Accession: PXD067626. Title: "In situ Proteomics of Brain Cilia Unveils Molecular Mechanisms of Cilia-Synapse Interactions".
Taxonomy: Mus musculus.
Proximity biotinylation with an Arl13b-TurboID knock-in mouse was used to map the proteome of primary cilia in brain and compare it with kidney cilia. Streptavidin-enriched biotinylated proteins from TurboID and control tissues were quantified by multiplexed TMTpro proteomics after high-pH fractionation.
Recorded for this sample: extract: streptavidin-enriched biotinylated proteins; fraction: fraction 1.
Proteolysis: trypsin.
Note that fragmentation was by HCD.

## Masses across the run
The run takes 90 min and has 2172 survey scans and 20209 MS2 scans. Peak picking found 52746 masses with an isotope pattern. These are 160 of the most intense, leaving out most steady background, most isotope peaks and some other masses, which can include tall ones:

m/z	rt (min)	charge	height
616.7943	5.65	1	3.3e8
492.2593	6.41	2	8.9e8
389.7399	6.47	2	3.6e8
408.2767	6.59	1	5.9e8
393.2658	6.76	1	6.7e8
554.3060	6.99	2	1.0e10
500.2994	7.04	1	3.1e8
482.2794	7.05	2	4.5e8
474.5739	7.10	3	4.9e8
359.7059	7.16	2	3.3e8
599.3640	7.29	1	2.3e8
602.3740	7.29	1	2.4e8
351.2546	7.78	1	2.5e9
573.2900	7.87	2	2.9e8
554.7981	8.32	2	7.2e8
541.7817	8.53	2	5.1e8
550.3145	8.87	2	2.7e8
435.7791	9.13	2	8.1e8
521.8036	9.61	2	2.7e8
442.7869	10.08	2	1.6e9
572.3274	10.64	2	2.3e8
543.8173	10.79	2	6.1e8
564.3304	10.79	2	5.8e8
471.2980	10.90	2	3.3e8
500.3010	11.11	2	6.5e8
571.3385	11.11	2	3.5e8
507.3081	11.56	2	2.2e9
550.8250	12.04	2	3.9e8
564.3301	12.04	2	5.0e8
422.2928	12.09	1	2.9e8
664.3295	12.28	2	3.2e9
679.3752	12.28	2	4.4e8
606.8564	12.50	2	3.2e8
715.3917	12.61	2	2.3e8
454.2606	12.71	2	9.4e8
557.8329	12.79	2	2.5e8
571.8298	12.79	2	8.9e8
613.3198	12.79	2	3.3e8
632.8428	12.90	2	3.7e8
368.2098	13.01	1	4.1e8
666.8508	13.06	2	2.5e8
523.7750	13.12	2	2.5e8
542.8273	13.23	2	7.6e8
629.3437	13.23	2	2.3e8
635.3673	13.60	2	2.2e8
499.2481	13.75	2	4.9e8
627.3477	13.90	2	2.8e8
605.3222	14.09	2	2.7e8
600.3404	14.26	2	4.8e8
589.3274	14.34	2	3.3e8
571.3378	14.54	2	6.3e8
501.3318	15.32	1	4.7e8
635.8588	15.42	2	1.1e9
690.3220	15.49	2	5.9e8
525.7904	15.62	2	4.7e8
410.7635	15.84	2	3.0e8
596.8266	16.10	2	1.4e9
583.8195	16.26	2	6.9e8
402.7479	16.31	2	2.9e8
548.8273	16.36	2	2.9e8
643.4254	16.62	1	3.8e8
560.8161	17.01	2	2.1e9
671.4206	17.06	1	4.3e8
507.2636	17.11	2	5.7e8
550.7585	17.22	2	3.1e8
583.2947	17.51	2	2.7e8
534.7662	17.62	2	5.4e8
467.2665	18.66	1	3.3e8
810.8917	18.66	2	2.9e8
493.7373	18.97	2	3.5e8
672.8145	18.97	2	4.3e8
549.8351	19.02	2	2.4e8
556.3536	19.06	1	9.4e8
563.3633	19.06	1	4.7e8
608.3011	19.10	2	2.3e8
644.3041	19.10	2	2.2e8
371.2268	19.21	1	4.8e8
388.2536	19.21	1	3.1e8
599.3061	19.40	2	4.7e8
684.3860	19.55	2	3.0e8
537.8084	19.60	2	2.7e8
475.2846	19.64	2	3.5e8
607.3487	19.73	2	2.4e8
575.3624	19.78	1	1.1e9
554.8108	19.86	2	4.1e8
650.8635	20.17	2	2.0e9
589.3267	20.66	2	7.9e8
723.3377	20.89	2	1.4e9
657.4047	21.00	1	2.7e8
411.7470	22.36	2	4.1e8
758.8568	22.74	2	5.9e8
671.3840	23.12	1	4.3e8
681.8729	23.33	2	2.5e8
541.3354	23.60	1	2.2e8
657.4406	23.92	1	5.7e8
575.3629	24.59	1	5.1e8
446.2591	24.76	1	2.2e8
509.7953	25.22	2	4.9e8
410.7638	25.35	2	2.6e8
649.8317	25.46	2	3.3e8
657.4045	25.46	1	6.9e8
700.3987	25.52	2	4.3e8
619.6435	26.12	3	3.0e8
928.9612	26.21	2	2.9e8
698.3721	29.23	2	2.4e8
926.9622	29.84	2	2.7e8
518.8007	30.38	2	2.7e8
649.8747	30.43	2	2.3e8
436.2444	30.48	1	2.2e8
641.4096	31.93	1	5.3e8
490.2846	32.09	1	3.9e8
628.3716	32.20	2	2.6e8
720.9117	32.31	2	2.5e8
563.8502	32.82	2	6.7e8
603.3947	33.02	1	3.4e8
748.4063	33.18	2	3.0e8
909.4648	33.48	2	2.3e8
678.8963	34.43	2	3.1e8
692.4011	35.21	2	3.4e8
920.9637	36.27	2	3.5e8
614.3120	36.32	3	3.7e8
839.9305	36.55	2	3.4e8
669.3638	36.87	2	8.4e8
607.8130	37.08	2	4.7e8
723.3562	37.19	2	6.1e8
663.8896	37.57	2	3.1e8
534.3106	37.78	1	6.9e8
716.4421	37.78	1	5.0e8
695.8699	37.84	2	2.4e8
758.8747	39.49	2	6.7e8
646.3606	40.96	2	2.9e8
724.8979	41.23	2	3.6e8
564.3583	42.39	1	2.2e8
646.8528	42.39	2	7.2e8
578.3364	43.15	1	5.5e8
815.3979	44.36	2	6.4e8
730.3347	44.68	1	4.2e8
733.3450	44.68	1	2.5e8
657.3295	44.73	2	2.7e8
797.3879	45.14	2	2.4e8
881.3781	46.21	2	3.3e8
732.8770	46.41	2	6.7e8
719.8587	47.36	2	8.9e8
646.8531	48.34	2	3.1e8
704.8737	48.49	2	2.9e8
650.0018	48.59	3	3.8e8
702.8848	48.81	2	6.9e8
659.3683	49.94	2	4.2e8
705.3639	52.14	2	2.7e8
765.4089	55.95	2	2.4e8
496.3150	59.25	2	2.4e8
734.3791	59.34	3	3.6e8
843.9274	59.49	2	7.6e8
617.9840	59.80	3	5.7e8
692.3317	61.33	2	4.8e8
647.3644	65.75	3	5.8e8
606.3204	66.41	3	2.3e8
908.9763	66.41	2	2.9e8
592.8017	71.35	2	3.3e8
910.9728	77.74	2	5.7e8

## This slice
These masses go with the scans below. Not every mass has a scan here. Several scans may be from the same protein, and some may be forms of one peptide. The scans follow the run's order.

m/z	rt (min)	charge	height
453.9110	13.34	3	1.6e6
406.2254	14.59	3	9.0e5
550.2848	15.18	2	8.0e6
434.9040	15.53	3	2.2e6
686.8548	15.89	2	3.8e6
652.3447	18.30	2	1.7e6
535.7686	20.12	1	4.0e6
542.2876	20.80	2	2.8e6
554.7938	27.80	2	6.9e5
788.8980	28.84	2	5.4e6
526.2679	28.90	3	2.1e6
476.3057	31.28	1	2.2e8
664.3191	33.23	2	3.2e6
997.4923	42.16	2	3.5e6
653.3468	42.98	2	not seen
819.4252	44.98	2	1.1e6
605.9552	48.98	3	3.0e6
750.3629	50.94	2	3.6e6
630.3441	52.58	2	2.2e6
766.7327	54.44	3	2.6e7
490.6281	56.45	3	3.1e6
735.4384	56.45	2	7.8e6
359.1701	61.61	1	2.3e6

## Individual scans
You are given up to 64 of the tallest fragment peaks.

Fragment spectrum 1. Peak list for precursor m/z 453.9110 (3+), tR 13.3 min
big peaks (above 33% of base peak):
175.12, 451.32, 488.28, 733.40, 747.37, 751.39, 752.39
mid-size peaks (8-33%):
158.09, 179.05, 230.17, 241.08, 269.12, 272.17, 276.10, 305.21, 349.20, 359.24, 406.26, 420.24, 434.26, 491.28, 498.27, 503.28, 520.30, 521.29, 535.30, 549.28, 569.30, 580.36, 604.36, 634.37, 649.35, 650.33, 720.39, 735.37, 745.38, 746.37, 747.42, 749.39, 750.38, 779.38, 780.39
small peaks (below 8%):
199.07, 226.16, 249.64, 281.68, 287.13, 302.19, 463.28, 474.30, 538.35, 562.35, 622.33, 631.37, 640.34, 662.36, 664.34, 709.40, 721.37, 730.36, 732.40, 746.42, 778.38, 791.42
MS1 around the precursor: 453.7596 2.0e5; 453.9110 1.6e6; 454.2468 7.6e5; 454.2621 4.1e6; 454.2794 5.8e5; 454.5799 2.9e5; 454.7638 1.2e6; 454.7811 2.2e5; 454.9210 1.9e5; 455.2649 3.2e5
Proposed sequence: (+304.21)-SAGEAAAPEPR [confident]
Matched peaks: 158.09 y1-NH3, 175.12 y1, 249.64 y4²⁺, 272.17 y2, 305.21 cleaved tag, 463.28 b2, 498.27 y4, 520.30 b3, 569.30 y5, 622.33 y6-H2O, 640.34 y6, 649.35 b4, 720.39 b5, 791.42 b6

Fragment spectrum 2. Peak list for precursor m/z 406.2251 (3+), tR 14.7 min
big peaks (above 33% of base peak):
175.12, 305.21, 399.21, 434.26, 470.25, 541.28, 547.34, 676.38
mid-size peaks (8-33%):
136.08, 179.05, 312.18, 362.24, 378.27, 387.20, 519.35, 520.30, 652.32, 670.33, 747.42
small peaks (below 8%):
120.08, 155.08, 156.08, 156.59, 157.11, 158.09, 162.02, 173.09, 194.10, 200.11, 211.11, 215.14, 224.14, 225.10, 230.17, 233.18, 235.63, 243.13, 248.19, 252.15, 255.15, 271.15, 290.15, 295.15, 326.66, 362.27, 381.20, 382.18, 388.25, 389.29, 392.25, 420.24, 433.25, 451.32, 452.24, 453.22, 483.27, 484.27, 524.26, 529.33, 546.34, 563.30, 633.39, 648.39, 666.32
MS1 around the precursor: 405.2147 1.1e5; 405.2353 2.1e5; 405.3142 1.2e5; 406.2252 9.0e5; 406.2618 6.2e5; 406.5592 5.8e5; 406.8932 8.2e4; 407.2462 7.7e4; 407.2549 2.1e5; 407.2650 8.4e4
Proposed sequence: (+304.21)-ELEAASHR [confident]
Matched peaks: 156.59 y2²⁺, 157.11 y1-H2O, 158.09 y1-NH3, 175.12 y1, 200.11 y3²⁺, 215.14 int LE-CO, 225.10 int SH, 235.63 y4²⁺, 243.13 int LE, 271.15 y5²⁺, 295.15 y2-NH3, 305.21 cleaved tag, 312.18 y2, 326.66 y6-H2O²⁺, 381.20 y3-H2O, 382.18 y3-NH3, 399.21 y3, 434.26 b1, 452.24 y4-H2O, 453.22 y4-NH3, 470.25 y4, 519.35 a2, 524.26 y5-NH3, 529.33 b2-H2O, 541.28 y5, 547.34 b2, 648.39 a3, 652.32 y6-H2O, 670.33 y6, 676.38 b3, 747.42 b4

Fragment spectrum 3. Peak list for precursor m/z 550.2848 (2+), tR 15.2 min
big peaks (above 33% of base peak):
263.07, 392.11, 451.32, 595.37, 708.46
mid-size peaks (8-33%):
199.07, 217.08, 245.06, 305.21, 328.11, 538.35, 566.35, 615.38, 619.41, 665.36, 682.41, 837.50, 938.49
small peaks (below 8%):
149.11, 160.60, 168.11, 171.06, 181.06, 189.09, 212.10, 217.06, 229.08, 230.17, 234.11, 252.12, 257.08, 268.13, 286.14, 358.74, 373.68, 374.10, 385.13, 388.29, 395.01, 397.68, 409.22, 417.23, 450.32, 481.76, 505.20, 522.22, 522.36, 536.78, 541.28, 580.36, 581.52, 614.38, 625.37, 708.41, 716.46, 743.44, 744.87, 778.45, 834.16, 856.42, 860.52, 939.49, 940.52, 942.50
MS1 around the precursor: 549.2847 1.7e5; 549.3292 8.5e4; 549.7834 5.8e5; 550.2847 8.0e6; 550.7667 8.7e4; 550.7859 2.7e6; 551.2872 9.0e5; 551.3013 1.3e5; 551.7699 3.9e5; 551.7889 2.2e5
Proposed sequence: M(+15.99)DELGSK(+304.21) [confident]
Matched peaks: 199.07 b2-CH4SO, 245.06 b2-H2O, 263.07 b2, 305.21 cleaved tag, 328.11 b3-CH4SO, 374.10 b3-H2O, 392.11 b3, 451.32 y1, 505.20 b4, 538.35 y2, 541.28 p-H2O²⁺, 595.37 y3, 708.46 y4, 837.50 y5

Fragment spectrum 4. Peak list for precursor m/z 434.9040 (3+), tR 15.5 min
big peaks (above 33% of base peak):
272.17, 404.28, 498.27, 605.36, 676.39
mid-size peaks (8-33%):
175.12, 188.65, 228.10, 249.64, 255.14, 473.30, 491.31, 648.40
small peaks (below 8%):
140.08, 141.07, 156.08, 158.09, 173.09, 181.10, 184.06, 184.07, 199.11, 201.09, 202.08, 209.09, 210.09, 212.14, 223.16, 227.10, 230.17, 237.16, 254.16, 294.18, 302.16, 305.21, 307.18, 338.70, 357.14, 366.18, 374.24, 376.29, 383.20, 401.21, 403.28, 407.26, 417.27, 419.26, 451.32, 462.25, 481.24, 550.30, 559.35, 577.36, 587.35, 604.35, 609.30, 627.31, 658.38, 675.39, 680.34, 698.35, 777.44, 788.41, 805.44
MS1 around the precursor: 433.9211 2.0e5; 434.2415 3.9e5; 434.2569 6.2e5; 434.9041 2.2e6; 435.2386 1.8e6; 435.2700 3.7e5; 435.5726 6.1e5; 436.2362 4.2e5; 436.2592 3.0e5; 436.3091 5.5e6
Proposed sequence: (+304.21)-VSNAEPEPR [confident]
Matched peaks: 158.09 y1-NH3, 173.09 int AE-CO, 175.12 y1, 184.07 int SN-H2O, 199.11 int EP-CO, 201.09 int AE, 202.08 int SN, 209.09 int EP-H2O, 227.10 int EP, 249.64 y4²⁺, 254.16 y2-H2O, 255.14 y2-NH3, 272.17 y2, 305.21 cleaved tag, 376.29 a1, 383.20 y3-H2O, 401.21 y3, 404.28 b1, 473.30 b2-H2O, 481.24 y4-NH3, 491.31 b2, 498.27 y4, 577.36 a3, 587.35 b3-H2O, 605.36 b3, 609.30 y5-H2O, 627.31 y5, 648.40 a4, 658.38 b4-H2O, 676.39 b4, 680.34 y6-H2O, 698.35 y6, 777.44 a5, 788.41 b5-NH3, 805.44 b5

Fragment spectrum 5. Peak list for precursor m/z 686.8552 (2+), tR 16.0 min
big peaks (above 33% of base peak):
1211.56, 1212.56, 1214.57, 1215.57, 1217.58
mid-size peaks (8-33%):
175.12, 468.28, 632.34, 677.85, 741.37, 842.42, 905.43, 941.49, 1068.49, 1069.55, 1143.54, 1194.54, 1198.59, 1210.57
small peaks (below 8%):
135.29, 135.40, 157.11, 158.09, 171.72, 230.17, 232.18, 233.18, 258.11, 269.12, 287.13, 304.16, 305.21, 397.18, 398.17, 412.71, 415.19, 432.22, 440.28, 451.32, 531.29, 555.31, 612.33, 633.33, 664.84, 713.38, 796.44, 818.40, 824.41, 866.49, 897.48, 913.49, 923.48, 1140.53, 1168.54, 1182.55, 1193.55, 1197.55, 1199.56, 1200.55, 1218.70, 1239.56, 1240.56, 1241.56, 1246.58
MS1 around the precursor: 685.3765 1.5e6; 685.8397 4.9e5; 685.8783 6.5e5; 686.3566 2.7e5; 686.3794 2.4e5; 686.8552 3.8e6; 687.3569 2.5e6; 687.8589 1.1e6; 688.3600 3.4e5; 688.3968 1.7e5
Proposed sequence: (+304.21)-YSGETVQER [confident]
Matched peaks: 157.11 y1-H2O, 158.09 y1-NH3, 175.12 y1, 287.13 y2-NH3, 304.16 y2, 305.21 cleaved tag, 415.19 y3-NH3, 432.22 y3, 440.28 a1, 468.28 b1, 531.29 y4, 555.31 b2, 612.33 b3, 632.34 y5, 677.85 p-H2O²⁺, 713.38 a4, 741.37 b4, 818.40 y7, 824.41 b5-H2O, 842.42 b5, 905.43 y8, 913.49 a6, 923.48 b6-H2O, 941.49 b6, 1069.55 b7, 1198.59 b8

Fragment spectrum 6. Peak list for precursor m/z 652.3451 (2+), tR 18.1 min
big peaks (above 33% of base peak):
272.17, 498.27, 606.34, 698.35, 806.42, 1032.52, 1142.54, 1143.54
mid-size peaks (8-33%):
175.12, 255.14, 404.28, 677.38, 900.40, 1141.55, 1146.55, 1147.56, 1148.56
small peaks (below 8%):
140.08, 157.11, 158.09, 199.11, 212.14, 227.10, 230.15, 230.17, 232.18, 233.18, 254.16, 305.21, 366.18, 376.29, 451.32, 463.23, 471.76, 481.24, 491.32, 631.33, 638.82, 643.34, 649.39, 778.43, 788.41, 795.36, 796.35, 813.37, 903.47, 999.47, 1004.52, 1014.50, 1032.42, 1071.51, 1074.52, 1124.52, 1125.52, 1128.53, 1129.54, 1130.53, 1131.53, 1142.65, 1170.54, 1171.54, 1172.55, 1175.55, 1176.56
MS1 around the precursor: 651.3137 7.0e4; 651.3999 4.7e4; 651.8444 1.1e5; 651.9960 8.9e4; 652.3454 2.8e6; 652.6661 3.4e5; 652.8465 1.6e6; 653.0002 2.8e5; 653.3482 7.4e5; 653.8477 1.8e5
Against scan 4, the neutral mass is about 0.99 Da heavier. The peaks in common include scan 4's b1, b2, y1, y2, y4 and y6. Shifted by that mass: that scan's b3 to 606.34, b4 to 677.38, b5 to 806.42.
Proposed sequence: (+304.21)-VSN(+0.98)AEPEPR [confident]
Matched peaks: 157.11 y1-H2O, 158.09 y1-NH3, 175.12 y1, 199.11 int EP-CO, 227.10 int EP, 254.16 y2-H2O, 255.14 y2-NH3, 272.17 y2, 305.21 cleaved tag, 376.29 a1, 404.28 b1, 481.24 y4-NH3, 491.32 b2, 498.27 y4, 606.34 b3, 643.34 p-H2O²⁺, 649.39 a4, 677.38 b4, 698.35 y6, 778.43 a5, 788.41 b5-H2O, 795.36 y7-H2O, 796.35 y7-NH3, 806.42 b5, 813.37 y7, 900.40 y8, 903.47 b6, 1004.52 a7, 1014.50 b7-H2O, 1032.52 b7

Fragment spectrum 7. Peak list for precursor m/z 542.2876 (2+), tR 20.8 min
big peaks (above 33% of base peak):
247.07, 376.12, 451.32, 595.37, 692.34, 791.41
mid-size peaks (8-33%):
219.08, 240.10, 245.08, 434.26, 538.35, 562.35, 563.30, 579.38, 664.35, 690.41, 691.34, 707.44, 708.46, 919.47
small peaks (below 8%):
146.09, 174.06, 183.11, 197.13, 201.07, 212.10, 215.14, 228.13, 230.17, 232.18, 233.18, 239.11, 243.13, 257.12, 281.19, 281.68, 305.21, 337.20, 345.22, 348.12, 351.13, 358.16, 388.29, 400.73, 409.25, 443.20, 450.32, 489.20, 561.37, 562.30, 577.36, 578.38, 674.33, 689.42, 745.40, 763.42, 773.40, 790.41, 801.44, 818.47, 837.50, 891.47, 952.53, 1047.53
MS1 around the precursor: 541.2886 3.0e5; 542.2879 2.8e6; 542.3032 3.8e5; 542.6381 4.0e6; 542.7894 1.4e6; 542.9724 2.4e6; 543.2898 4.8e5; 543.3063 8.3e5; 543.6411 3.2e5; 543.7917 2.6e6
Against scan 3, the neutral mass is about 15.99 Da lighter. Recurring here: that scan's y1, y2, y3, y4 and y5. Shifted by that mass: scan 3's b2 to 247.07, b3 to 376.12, b4 to 489.20.
Proposed sequence: MDELGSK(+304.21) [confident]
Matched peaks: 219.08 a2, 247.07 b2, 305.21 cleaved tag, 348.12 a3, 358.16 int DEL, 376.12 b3, 451.32 y1, 489.20 b4, 538.35 y2, 577.36 y3-H2O, 595.37 y3, 708.46 y4, 837.50 y5, 952.53 y6

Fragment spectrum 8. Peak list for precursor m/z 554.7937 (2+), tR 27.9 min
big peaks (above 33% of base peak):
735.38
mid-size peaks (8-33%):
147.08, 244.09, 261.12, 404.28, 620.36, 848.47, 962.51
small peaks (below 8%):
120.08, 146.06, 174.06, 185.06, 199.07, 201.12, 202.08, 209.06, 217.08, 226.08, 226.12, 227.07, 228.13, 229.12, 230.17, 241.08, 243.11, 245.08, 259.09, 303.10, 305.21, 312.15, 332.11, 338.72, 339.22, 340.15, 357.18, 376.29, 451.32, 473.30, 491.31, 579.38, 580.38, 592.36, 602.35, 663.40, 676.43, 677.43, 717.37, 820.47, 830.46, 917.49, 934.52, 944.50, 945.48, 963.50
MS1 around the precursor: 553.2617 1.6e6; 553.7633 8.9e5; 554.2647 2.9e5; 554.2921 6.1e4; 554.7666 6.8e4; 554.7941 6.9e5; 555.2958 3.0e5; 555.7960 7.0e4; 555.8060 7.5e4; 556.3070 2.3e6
Proposed sequence: (+304.21)-VSEDLNQ [confident]
Matched peaks: 147.08 y1, 199.07 int SE-H2O, 201.12 int DL-CO, 217.08 int SE, 227.07 int ED-H2O, 228.13 int LN, 229.12 int DL, 243.11 y2-H2O, 244.09 y2-NH3, 245.08 int ED, 261.12 y2, 305.21 cleaved tag, 332.11 int SED, 357.18 y3-NH3, 376.29 a1, 404.28 b1, 473.30 b2-H2O, 491.31 b2, 592.36 a3, 602.35 b3-H2O, 620.36 b3, 717.37 b4-H2O, 735.38 b4, 820.47 a5, 830.46 b5-H2O, 848.47 b5, 934.52 a6, 944.50 b6-H2O, 945.48 b6-NH3, 962.51 b6

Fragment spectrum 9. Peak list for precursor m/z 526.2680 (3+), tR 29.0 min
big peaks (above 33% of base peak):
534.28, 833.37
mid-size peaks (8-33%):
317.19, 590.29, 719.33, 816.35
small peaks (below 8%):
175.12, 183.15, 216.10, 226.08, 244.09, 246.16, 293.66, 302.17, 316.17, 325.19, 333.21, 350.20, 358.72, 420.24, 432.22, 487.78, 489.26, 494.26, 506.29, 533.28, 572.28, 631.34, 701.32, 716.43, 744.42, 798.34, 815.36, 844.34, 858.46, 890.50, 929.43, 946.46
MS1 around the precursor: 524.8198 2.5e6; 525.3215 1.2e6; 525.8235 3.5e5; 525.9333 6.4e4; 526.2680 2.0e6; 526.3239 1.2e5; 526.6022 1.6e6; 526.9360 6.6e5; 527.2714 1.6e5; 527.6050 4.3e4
Proposed sequence: (+304.21)-DNPLNEGTDAAR [confident]
Matched peaks: 175.12 y1, 216.10 int NE-CO, 226.08 int NE-H2O, 244.09 int NE, 246.16 y2, 317.19 y3, 325.19 int NPL, 420.24 b1, 432.22 y4, 506.29 a2, 534.28 b2, 572.28 y6-H2O, 590.29 y6, 631.34 b3, 701.32 y7-H2O, 716.43 a4, 719.33 y7, 744.42 b4, 815.36 y8-H2O, 816.35 y8-NH3, 833.37 y8, 858.46 b5, 929.43 y9-NH3, 946.46 y9

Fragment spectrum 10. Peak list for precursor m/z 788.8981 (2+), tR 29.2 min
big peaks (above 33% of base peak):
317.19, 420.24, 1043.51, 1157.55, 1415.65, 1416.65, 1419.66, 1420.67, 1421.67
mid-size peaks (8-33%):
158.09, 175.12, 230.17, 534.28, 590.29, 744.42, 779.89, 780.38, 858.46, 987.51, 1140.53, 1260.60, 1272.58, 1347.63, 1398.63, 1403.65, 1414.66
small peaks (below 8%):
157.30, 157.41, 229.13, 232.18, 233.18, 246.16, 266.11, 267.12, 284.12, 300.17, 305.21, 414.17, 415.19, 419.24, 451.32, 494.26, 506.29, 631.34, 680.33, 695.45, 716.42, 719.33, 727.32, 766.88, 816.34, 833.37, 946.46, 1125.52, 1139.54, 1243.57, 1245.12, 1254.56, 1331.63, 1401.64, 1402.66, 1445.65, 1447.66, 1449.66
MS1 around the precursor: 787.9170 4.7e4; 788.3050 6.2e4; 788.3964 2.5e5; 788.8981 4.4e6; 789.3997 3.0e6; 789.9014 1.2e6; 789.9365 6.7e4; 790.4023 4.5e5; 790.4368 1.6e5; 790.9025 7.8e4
Same neutral mass as scan 9, at another charge and at about the same time. The peaks in common include that scan's b5, y1, y2, y3, y6, y7, y8 and y9.
Proposed sequence: (+304.21)-DNPLNEGTDAAR [confident]
Matched peaks: 158.09 y1-NH3, 175.12 y1, 229.13 y2-NH3, 246.16 y2, 300.17 y3-NH3, 305.21 cleaved tag, 317.19 y3, 415.19 y4-NH3, 420.24 b1, 506.29 a2, 534.28 b2, 590.29 y6, 631.34 b3, 716.42 a4, 719.33 y7, 744.42 b4, 779.89 p-H2O²⁺, 780.38 p-NH3²⁺, 816.34 y8-NH3, 833.37 y8, 858.46 b5, 946.46 y9, 987.51 b6, 1043.51 y10, 1139.54 y11-H2O, 1140.53 y11-NH3, 1157.55 y11, 1243.57 b9-NH3, 1260.60 b9, 1331.63 b10, 1402.66 b11

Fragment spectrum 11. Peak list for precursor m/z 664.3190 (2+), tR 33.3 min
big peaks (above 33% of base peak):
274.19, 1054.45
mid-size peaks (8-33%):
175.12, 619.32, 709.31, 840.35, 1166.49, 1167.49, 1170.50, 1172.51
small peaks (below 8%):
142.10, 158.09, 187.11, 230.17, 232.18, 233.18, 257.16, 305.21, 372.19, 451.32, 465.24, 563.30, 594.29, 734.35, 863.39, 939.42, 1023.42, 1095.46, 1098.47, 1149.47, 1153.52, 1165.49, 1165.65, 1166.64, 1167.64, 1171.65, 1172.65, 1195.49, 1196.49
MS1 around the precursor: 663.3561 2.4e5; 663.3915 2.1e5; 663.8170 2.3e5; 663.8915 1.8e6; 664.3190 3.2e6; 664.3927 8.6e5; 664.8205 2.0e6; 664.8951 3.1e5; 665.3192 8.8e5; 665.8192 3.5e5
Proposed sequence: (+304.21)-C(+57.02)EDMVDVR [confident]
Matched peaks: 158.09 y1-NH3, 175.12 y1, 257.16 y2-NH3, 274.19 y2, 305.21 cleaved tag, 372.19 y3-NH3, 465.24 b1, 594.29 b2, 619.32 y5, 709.31 b3, 734.35 y6, 840.35 b4, 863.39 y7, 939.42 b5, 1054.45 b6, 1153.52 b7

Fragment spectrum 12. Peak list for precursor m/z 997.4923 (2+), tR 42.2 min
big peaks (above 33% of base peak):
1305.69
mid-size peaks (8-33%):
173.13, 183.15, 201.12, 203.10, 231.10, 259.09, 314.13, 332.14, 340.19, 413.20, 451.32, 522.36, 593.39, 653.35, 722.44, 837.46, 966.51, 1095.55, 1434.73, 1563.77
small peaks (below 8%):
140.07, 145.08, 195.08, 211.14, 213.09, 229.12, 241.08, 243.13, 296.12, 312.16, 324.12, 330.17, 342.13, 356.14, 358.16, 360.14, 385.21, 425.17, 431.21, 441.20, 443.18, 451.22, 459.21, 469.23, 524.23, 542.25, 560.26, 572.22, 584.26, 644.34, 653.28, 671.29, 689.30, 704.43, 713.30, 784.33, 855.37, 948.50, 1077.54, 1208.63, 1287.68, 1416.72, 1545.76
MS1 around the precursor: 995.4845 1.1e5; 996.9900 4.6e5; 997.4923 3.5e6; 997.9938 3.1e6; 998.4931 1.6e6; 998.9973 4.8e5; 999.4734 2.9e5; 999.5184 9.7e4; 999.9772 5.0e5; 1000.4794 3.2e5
Proposed sequence: TETVEEPLEEDEAAK(+304.21) [confident]
Matched peaks: 173.13 int TV-CO, 183.15 int PL-CO, 201.12 int TV, 203.10 a2, 211.14 int PL, 213.09 b2-H2O, 229.12 int VE, 231.10 b2, 241.08 int EE-H2O, 243.13 int LE, 259.09 int EE, 312.16 int ETV-H2O, 314.13 b3-H2O, 330.17 int ETV, 332.14 b3, 340.19 int EPL, 356.14 int EEP, 358.16 int VEE, 413.20 b4-H2O, 431.21 b4, 451.32 y1, 459.21 int ETVE, 469.23 int EEPL, 522.36 y2, 542.25 b5-H2O, 560.26 b5, 584.26 int PLEED, 593.39 y3, 644.34 y9-H2O²⁺, 653.35 y9²⁺, 671.29 b6-H2O, 689.30 b6, 704.43 y4-H2O, 713.30 int PLEEDE, 722.44 y4, 837.46 y5, 948.50 y6-H2O, 966.51 y6, 1077.54 y7-H2O, 1095.55 y7, 1208.63 y8, 1287.68 y9-H2O, 1305.69 y9, 1416.72 y10-H2O, 1434.73 y10, 1545.76 y11-H2O, 1563.77 y11

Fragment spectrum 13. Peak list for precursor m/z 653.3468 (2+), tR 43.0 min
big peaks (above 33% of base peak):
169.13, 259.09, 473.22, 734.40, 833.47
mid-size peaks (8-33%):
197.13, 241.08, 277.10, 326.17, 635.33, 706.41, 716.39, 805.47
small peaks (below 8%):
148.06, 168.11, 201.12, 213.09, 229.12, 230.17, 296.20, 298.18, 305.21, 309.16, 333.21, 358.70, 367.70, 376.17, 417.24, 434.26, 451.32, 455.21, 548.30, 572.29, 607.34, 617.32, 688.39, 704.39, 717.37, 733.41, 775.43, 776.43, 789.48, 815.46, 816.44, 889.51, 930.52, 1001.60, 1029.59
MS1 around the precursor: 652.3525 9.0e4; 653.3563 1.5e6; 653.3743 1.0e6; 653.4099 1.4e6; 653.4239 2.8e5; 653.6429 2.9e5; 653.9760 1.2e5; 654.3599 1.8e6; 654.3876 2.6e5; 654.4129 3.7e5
Proposed sequence: (+304.21)-ENSVVPVEE [confident]
Matched peaks: 148.06 y1, 169.13 int VP-CO, 197.13 int VP, 201.12 int VE-CO, 229.12 int VE, 259.09 y2-H2O, 277.10 y2, 296.20 int VVP, 305.21 cleaved tag, 326.17 int PVE, 376.17 y3, 434.26 b1, 455.21 y4-H2O, 473.22 y4, 548.30 b2, 572.29 y5, 607.34 a3, 617.32 b3-H2O, 635.33 b3, 706.41 a4, 716.39 b4-H2O, 717.37 b4-NH3, 734.40 b4, 805.47 a5, 815.46 b5-H2O, 816.44 b5-NH3, 833.47 b5, 930.52 b6, 1001.60 a7, 1029.59 b7

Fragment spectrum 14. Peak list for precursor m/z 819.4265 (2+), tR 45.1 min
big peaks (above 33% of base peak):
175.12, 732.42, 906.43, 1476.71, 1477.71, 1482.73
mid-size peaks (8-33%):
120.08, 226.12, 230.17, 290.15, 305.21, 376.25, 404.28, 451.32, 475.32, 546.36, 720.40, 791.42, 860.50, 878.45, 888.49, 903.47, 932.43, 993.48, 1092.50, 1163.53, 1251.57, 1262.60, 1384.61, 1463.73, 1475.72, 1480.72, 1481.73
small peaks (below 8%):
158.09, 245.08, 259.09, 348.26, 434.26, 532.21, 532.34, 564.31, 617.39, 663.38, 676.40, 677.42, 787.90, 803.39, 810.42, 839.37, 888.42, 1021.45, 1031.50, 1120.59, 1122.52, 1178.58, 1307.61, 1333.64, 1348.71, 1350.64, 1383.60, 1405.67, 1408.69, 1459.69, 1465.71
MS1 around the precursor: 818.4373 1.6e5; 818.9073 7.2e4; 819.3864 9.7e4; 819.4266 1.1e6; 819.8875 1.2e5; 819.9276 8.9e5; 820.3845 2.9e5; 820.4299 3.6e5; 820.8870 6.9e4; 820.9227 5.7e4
Proposed sequence: (+304.21)-AVAADSPGFVEDR [confident]
Matched peaks: 120.08 imm F, 158.09 y1-NH3, 175.12 y1, 245.08 int ED, 290.15 y2, 305.21 cleaved tag, 348.26 a1, 376.25 b1, 475.32 b2, 546.36 b3, 617.39 b4, 732.42 b5, 810.42 p-H2O²⁺, 888.42 y8-H2O, 906.43 y8, 1021.45 y9, 1092.50 y10, 1120.59 b9, 1163.53 y11, 1262.60 y12, 1348.71 b11, 1463.73 b12

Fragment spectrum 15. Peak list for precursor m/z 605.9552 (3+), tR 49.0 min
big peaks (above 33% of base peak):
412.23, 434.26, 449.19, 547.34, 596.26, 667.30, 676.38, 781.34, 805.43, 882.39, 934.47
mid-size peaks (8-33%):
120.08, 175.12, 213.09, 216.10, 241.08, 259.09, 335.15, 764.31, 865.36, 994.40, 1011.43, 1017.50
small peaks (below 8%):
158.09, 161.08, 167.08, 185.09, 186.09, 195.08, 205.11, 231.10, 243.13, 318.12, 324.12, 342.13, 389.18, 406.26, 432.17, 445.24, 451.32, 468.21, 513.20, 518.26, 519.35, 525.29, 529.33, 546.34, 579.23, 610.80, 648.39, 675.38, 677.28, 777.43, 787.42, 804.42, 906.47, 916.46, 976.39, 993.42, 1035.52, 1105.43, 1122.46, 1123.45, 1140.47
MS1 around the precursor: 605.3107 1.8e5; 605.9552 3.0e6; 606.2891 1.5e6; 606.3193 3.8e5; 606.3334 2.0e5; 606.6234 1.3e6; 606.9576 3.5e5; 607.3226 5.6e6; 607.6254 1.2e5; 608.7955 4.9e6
Proposed sequence: (+304.21)-ELEEETNAFNC(+57.02)R [confident]
Matched peaks: 120.08 imm F, 158.09 y1-NH3, 175.12 y1, 186.09 int NA, 213.09 int ET-H2O, 216.10 int TN, 231.10 int ET, 241.08 int EE-H2O, 243.13 int LE, 259.09 int EE, 318.12 y2-NH3, 335.15 y2, 406.26 a1, 432.17 y3-NH3, 434.26 b1, 449.19 y3, 519.35 a2, 529.33 b2-H2O, 547.34 b2, 579.23 y4-NH3, 596.26 y4, 648.39 a3, 667.30 y5, 676.38 b3, 764.31 y6-NH3, 777.43 a4, 781.34 y6, 787.42 b4-H2O, 805.43 b4, 865.36 y7-NH3, 882.39 y7, 906.47 a5, 916.46 b5-H2O, 934.47 b5, 993.42 y8-H2O, 994.40 y8-NH3, 1011.43 y8, 1017.50 b6-H2O, 1035.52 b6, 1122.46 y9-H2O, 1123.45 y9-NH3, 1140.47 y9

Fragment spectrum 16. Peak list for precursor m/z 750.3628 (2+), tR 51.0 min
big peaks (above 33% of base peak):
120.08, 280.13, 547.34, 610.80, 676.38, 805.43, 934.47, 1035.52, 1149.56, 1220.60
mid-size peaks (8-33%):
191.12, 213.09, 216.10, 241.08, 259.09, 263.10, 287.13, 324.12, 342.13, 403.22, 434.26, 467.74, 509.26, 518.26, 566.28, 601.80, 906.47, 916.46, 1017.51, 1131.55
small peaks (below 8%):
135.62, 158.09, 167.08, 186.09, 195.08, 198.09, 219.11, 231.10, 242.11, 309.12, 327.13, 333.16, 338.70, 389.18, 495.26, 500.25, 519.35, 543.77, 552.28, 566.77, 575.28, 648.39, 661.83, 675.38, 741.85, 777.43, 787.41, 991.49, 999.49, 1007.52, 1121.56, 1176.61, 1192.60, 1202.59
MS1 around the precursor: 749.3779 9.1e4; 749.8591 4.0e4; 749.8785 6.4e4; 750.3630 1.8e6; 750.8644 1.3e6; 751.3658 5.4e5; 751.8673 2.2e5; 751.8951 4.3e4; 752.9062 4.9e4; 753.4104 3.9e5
Relative to scan 15, the neutral mass is about 316.13 Da lighter. The peaks in common include scan 15's b1, b2, b3, b4, b5 and b6. Shifted by that mass: that scan's y4 to 280.13 (y2 here).
Proposed sequence: (+304.21)-ELEEETNAFN [confident]
Matched peaks: 120.08 imm F, 158.09 int NA-CO, 186.09 int NA, 191.12 int AF-CO, 198.09 int TN-H2O, 213.09 int ET-H2O, 216.10 int TN, 219.11 int AF, 231.10 int ET, 241.08 int EE-H2O, 259.09 int EE, 263.10 y2-NH3, 280.13 y2, 287.13 int TNA, 333.16 y3-H2O, 434.26 b1, 519.35 a2, 547.34 b2, 648.39 a3, 676.38 b3, 741.85 p-NH3²⁺, 777.43 a4, 787.41 b4-H2O, 805.43 b4, 906.47 a5, 916.46 b5-H2O, 934.47 b5, 1007.52 a6, 1017.51 b6-H2O, 1035.52 b6, 1121.56 a7, 1131.55 b7-H2O, 1149.56 b7, 1192.60 a8, 1202.59 b8-H2O, 1220.60 b8

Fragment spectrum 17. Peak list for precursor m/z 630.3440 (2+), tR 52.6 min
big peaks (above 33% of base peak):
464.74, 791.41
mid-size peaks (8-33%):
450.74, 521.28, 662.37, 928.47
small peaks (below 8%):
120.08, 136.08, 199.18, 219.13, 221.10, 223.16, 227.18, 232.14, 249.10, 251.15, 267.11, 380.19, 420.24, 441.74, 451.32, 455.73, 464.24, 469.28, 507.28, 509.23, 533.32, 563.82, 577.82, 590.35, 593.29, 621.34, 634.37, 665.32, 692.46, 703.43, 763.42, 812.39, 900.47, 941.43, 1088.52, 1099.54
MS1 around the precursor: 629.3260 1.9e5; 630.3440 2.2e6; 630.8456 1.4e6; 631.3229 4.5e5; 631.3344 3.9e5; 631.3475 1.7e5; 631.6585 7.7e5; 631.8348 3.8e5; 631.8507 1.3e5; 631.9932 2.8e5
Proposed sequence: (+304.21)-DLEEHIIS [confident]
Matched peaks: 199.18 int II-CO, 219.13 y2, 223.16 int HI-CO, 227.18 int II, 249.10 int EH-H2O, 251.15 int HI, 267.11 int EH, 380.19 int EHI, 420.24 b1, 455.73 b5-H2O²⁺, 464.74 b5²⁺, 469.28 y4, 509.23 int LEEH, 521.28 b6²⁺, 533.32 b2, 577.82 b7²⁺, 621.34 p-H2O²⁺, 634.37 a3, 662.37 b3, 763.42 a4, 791.41 b4, 900.47 a5, 928.47 b5

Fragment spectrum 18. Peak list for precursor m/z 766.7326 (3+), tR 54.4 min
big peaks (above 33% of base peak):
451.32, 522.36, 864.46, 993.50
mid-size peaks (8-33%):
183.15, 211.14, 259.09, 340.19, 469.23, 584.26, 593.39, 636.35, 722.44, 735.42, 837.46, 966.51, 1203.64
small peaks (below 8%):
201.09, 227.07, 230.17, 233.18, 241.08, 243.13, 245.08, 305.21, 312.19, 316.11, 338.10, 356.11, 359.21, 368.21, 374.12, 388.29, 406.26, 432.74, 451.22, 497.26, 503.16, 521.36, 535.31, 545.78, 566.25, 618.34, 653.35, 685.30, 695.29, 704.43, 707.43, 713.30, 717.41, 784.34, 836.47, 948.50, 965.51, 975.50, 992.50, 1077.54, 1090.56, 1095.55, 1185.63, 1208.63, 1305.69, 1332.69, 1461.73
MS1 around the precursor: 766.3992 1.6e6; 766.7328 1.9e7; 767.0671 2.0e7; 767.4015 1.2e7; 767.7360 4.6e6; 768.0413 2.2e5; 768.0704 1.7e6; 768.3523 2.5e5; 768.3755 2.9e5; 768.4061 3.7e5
Compared with scan 12, this peptide measures about 304.21 Da heavier. Recurring here: scan 12's y3, y4, y5, y6, y7, y8, y9 and y9²⁺. Shifted by that mass: that scan's b2 to 535.31, b3 to 636.35, b4 to 735.42, b5 to 864.46, b6 to 993.50.
Proposed sequence: (+304.21)-TETVEEPLEEDEAAK(+304.21) [confident]
Matched peaks: 183.15 int PL-CO, 201.09 int EA, 211.14 int PL, 227.07 int ED-H2O, 241.08 int EE-H2O, 243.13 int LE, 245.08 int ED, 259.09 int EE, 305.21 cleaved tag, 316.11 int DEA, 340.19 int EPL, 356.11 int EED-H2O, 374.12 int EED, 406.26 b1, 451.32 y1, 469.23 int EEPL, 503.16 int EEDE, 522.36 y2, 535.31 b2, 584.26 int PLEED, 593.39 y3, 618.34 b3-H2O, 636.35 b3, 653.35 y9²⁺, 704.43 y4-H2O, 707.43 a4, 713.30 int PLEEDE, 717.41 b4-H2O, 722.44 y4, 735.42 b4, 836.47 a5, 837.46 y5, 864.46 b5, 948.50 y6-H2O, 965.51 a6, 966.51 y6, 975.50 b6-H2O, 993.50 b6, 1077.54 y7-H2O, 1090.56 b7, 1095.55 y7, 1185.63 b8-H2O, 1203.64 b8, 1208.63 y8, 1305.69 y9, 1332.69 b9, 1461.73 b10

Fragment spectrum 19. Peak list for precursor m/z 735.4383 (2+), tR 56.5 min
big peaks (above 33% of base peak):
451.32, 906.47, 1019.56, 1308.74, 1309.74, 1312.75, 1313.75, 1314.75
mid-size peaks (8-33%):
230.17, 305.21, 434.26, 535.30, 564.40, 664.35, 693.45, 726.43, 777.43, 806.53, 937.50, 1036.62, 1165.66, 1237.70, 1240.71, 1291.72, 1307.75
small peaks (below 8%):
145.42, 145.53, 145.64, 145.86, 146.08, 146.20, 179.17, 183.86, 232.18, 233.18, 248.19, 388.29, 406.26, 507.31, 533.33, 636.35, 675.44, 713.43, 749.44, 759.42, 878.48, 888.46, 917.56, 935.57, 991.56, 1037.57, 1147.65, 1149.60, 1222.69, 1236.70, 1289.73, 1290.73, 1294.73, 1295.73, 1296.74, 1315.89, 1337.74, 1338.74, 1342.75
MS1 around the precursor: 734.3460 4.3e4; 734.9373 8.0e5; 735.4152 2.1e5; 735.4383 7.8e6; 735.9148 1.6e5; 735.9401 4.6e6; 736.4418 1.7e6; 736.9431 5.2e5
Proposed sequence: (+304.21)-ETELELK(+304.21) [confident]
Matched peaks: 305.21 cleaved tag, 406.26 a1, 434.26 b1, 451.32 y1, 507.31 a2, 535.30 b2, 564.40 y2, 636.35 a3, 664.35 b3, 675.44 y3-H2O, 693.45 y3, 726.43 p-H2O²⁺, 749.44 a4, 759.42 b4-H2O, 777.43 b4, 806.53 y4, 878.48 a5, 888.46 b5-H2O, 906.47 b5, 917.56 y5-H2O, 935.57 y5, 991.56 a6, 1019.56 b6, 1036.62 y6

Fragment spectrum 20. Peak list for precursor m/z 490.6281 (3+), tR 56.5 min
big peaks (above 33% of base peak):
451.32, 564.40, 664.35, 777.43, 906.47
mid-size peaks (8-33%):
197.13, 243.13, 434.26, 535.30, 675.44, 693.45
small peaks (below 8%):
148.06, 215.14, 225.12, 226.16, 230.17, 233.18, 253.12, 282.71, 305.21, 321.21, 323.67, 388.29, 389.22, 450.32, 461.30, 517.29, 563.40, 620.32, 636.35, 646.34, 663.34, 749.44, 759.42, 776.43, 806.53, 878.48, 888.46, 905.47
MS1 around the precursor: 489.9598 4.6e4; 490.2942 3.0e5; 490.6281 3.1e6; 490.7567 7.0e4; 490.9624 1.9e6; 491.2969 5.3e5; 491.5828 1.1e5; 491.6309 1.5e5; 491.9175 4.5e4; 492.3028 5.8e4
The same neutral mass as scan 19, in a different charge state and at about the same time. Recurring here: that scan's b2, b3, b4, b5, y1, y2, y3 and y4.
Proposed sequence: (+304.21)-ETELELK(+304.21) [confident]
Matched peaks: 215.14 int EL-CO, 225.12 int EL-H2O, 226.16 y1²⁺, 243.13 int EL, 282.71 y2²⁺, 305.21 cleaved tag, 434.26 b1, 451.32 y1, 517.29 b2-H2O, 535.30 b2, 564.40 y2, 636.35 a3, 646.34 b3-H2O, 664.35 b3, 675.44 y3-H2O, 693.45 y3, 749.44 a4, 759.42 b4-H2O, 777.43 b4, 806.53 y4, 878.48 a5, 888.46 b5-H2O, 906.47 b5

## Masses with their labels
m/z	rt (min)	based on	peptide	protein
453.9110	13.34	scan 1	(+304.21)-SAGEAAAPEPR	Wfs1
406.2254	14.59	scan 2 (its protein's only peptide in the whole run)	(+304.21)-ELEAASHR	Dzank1 (rests on one peptide)
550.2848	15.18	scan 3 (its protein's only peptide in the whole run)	M(+15.99)DELGSK(+304.21)	Cldn11 (rests on one peptide)
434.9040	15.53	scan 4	(+304.21)-VSNAEPEPR	Septin8
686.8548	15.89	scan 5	(+304.21)-YSGETVQER	Timmdc1
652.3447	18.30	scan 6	(+304.21)-VSN(+0.98)AEPEPR	Septin8
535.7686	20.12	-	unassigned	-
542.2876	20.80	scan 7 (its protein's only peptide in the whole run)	MDELGSK(+304.21)	Cldn11 (rests on one peptide)
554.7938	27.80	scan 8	(+304.21)-VSEDLNQ	Cul5
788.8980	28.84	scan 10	(+304.21)-DNPLNEGTDAAR	Syngr1
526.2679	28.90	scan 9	(+304.21)-DNPLNEGTDAAR	Syngr1
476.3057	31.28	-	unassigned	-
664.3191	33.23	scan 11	(+304.21)-C(+57.02)EDMVDVR	Sestd1
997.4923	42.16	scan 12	TETVEEPLEEDEAAK(+304.21)	Hsp90b1
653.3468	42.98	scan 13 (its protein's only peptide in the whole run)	(+304.21)-ENSVVPVEE	Scn3b (rests on one peptide)
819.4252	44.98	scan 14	(+304.21)-AVAADSPGFVEDR	Timmdc1
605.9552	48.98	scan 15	(+304.21)-ELEEETNAFNC(+57.02)R	Septin8
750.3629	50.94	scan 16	(+304.21)-ELEEETNAFN	Septin8
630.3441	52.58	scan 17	(+304.21)-DLEEHIIS	Cul5
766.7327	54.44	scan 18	(+304.21)-TETVEEPLEEDEAAK(+304.21)	Hsp90b1
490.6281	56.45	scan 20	(+304.21)-ETELELK(+304.21)	Septin8
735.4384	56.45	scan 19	(+304.21)-ETELELK(+304.21)	Septin8
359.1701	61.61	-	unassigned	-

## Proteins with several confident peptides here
- Scans 4, 6, 15, 16, 19 and 20: 4 peptides of Septin-8 (Septin8, Q8CHH9). These scans cover residues 9-17, 354-360 and 390-401 of its 429 residues.
- Scans 5 and 14: 2 peptides of Complex I assembly factor TIMMDC1, mitochondrial (Timmdc1, Q8BUY5). These scans cover residues 27-39 and 212-220 of its 285 residues.
- Scans 8 and 17: 2 peptides of Cullin-5 (Cul5, Q9D5V5). These scans cover residues 313-320 and 502-508 of its 780 residues.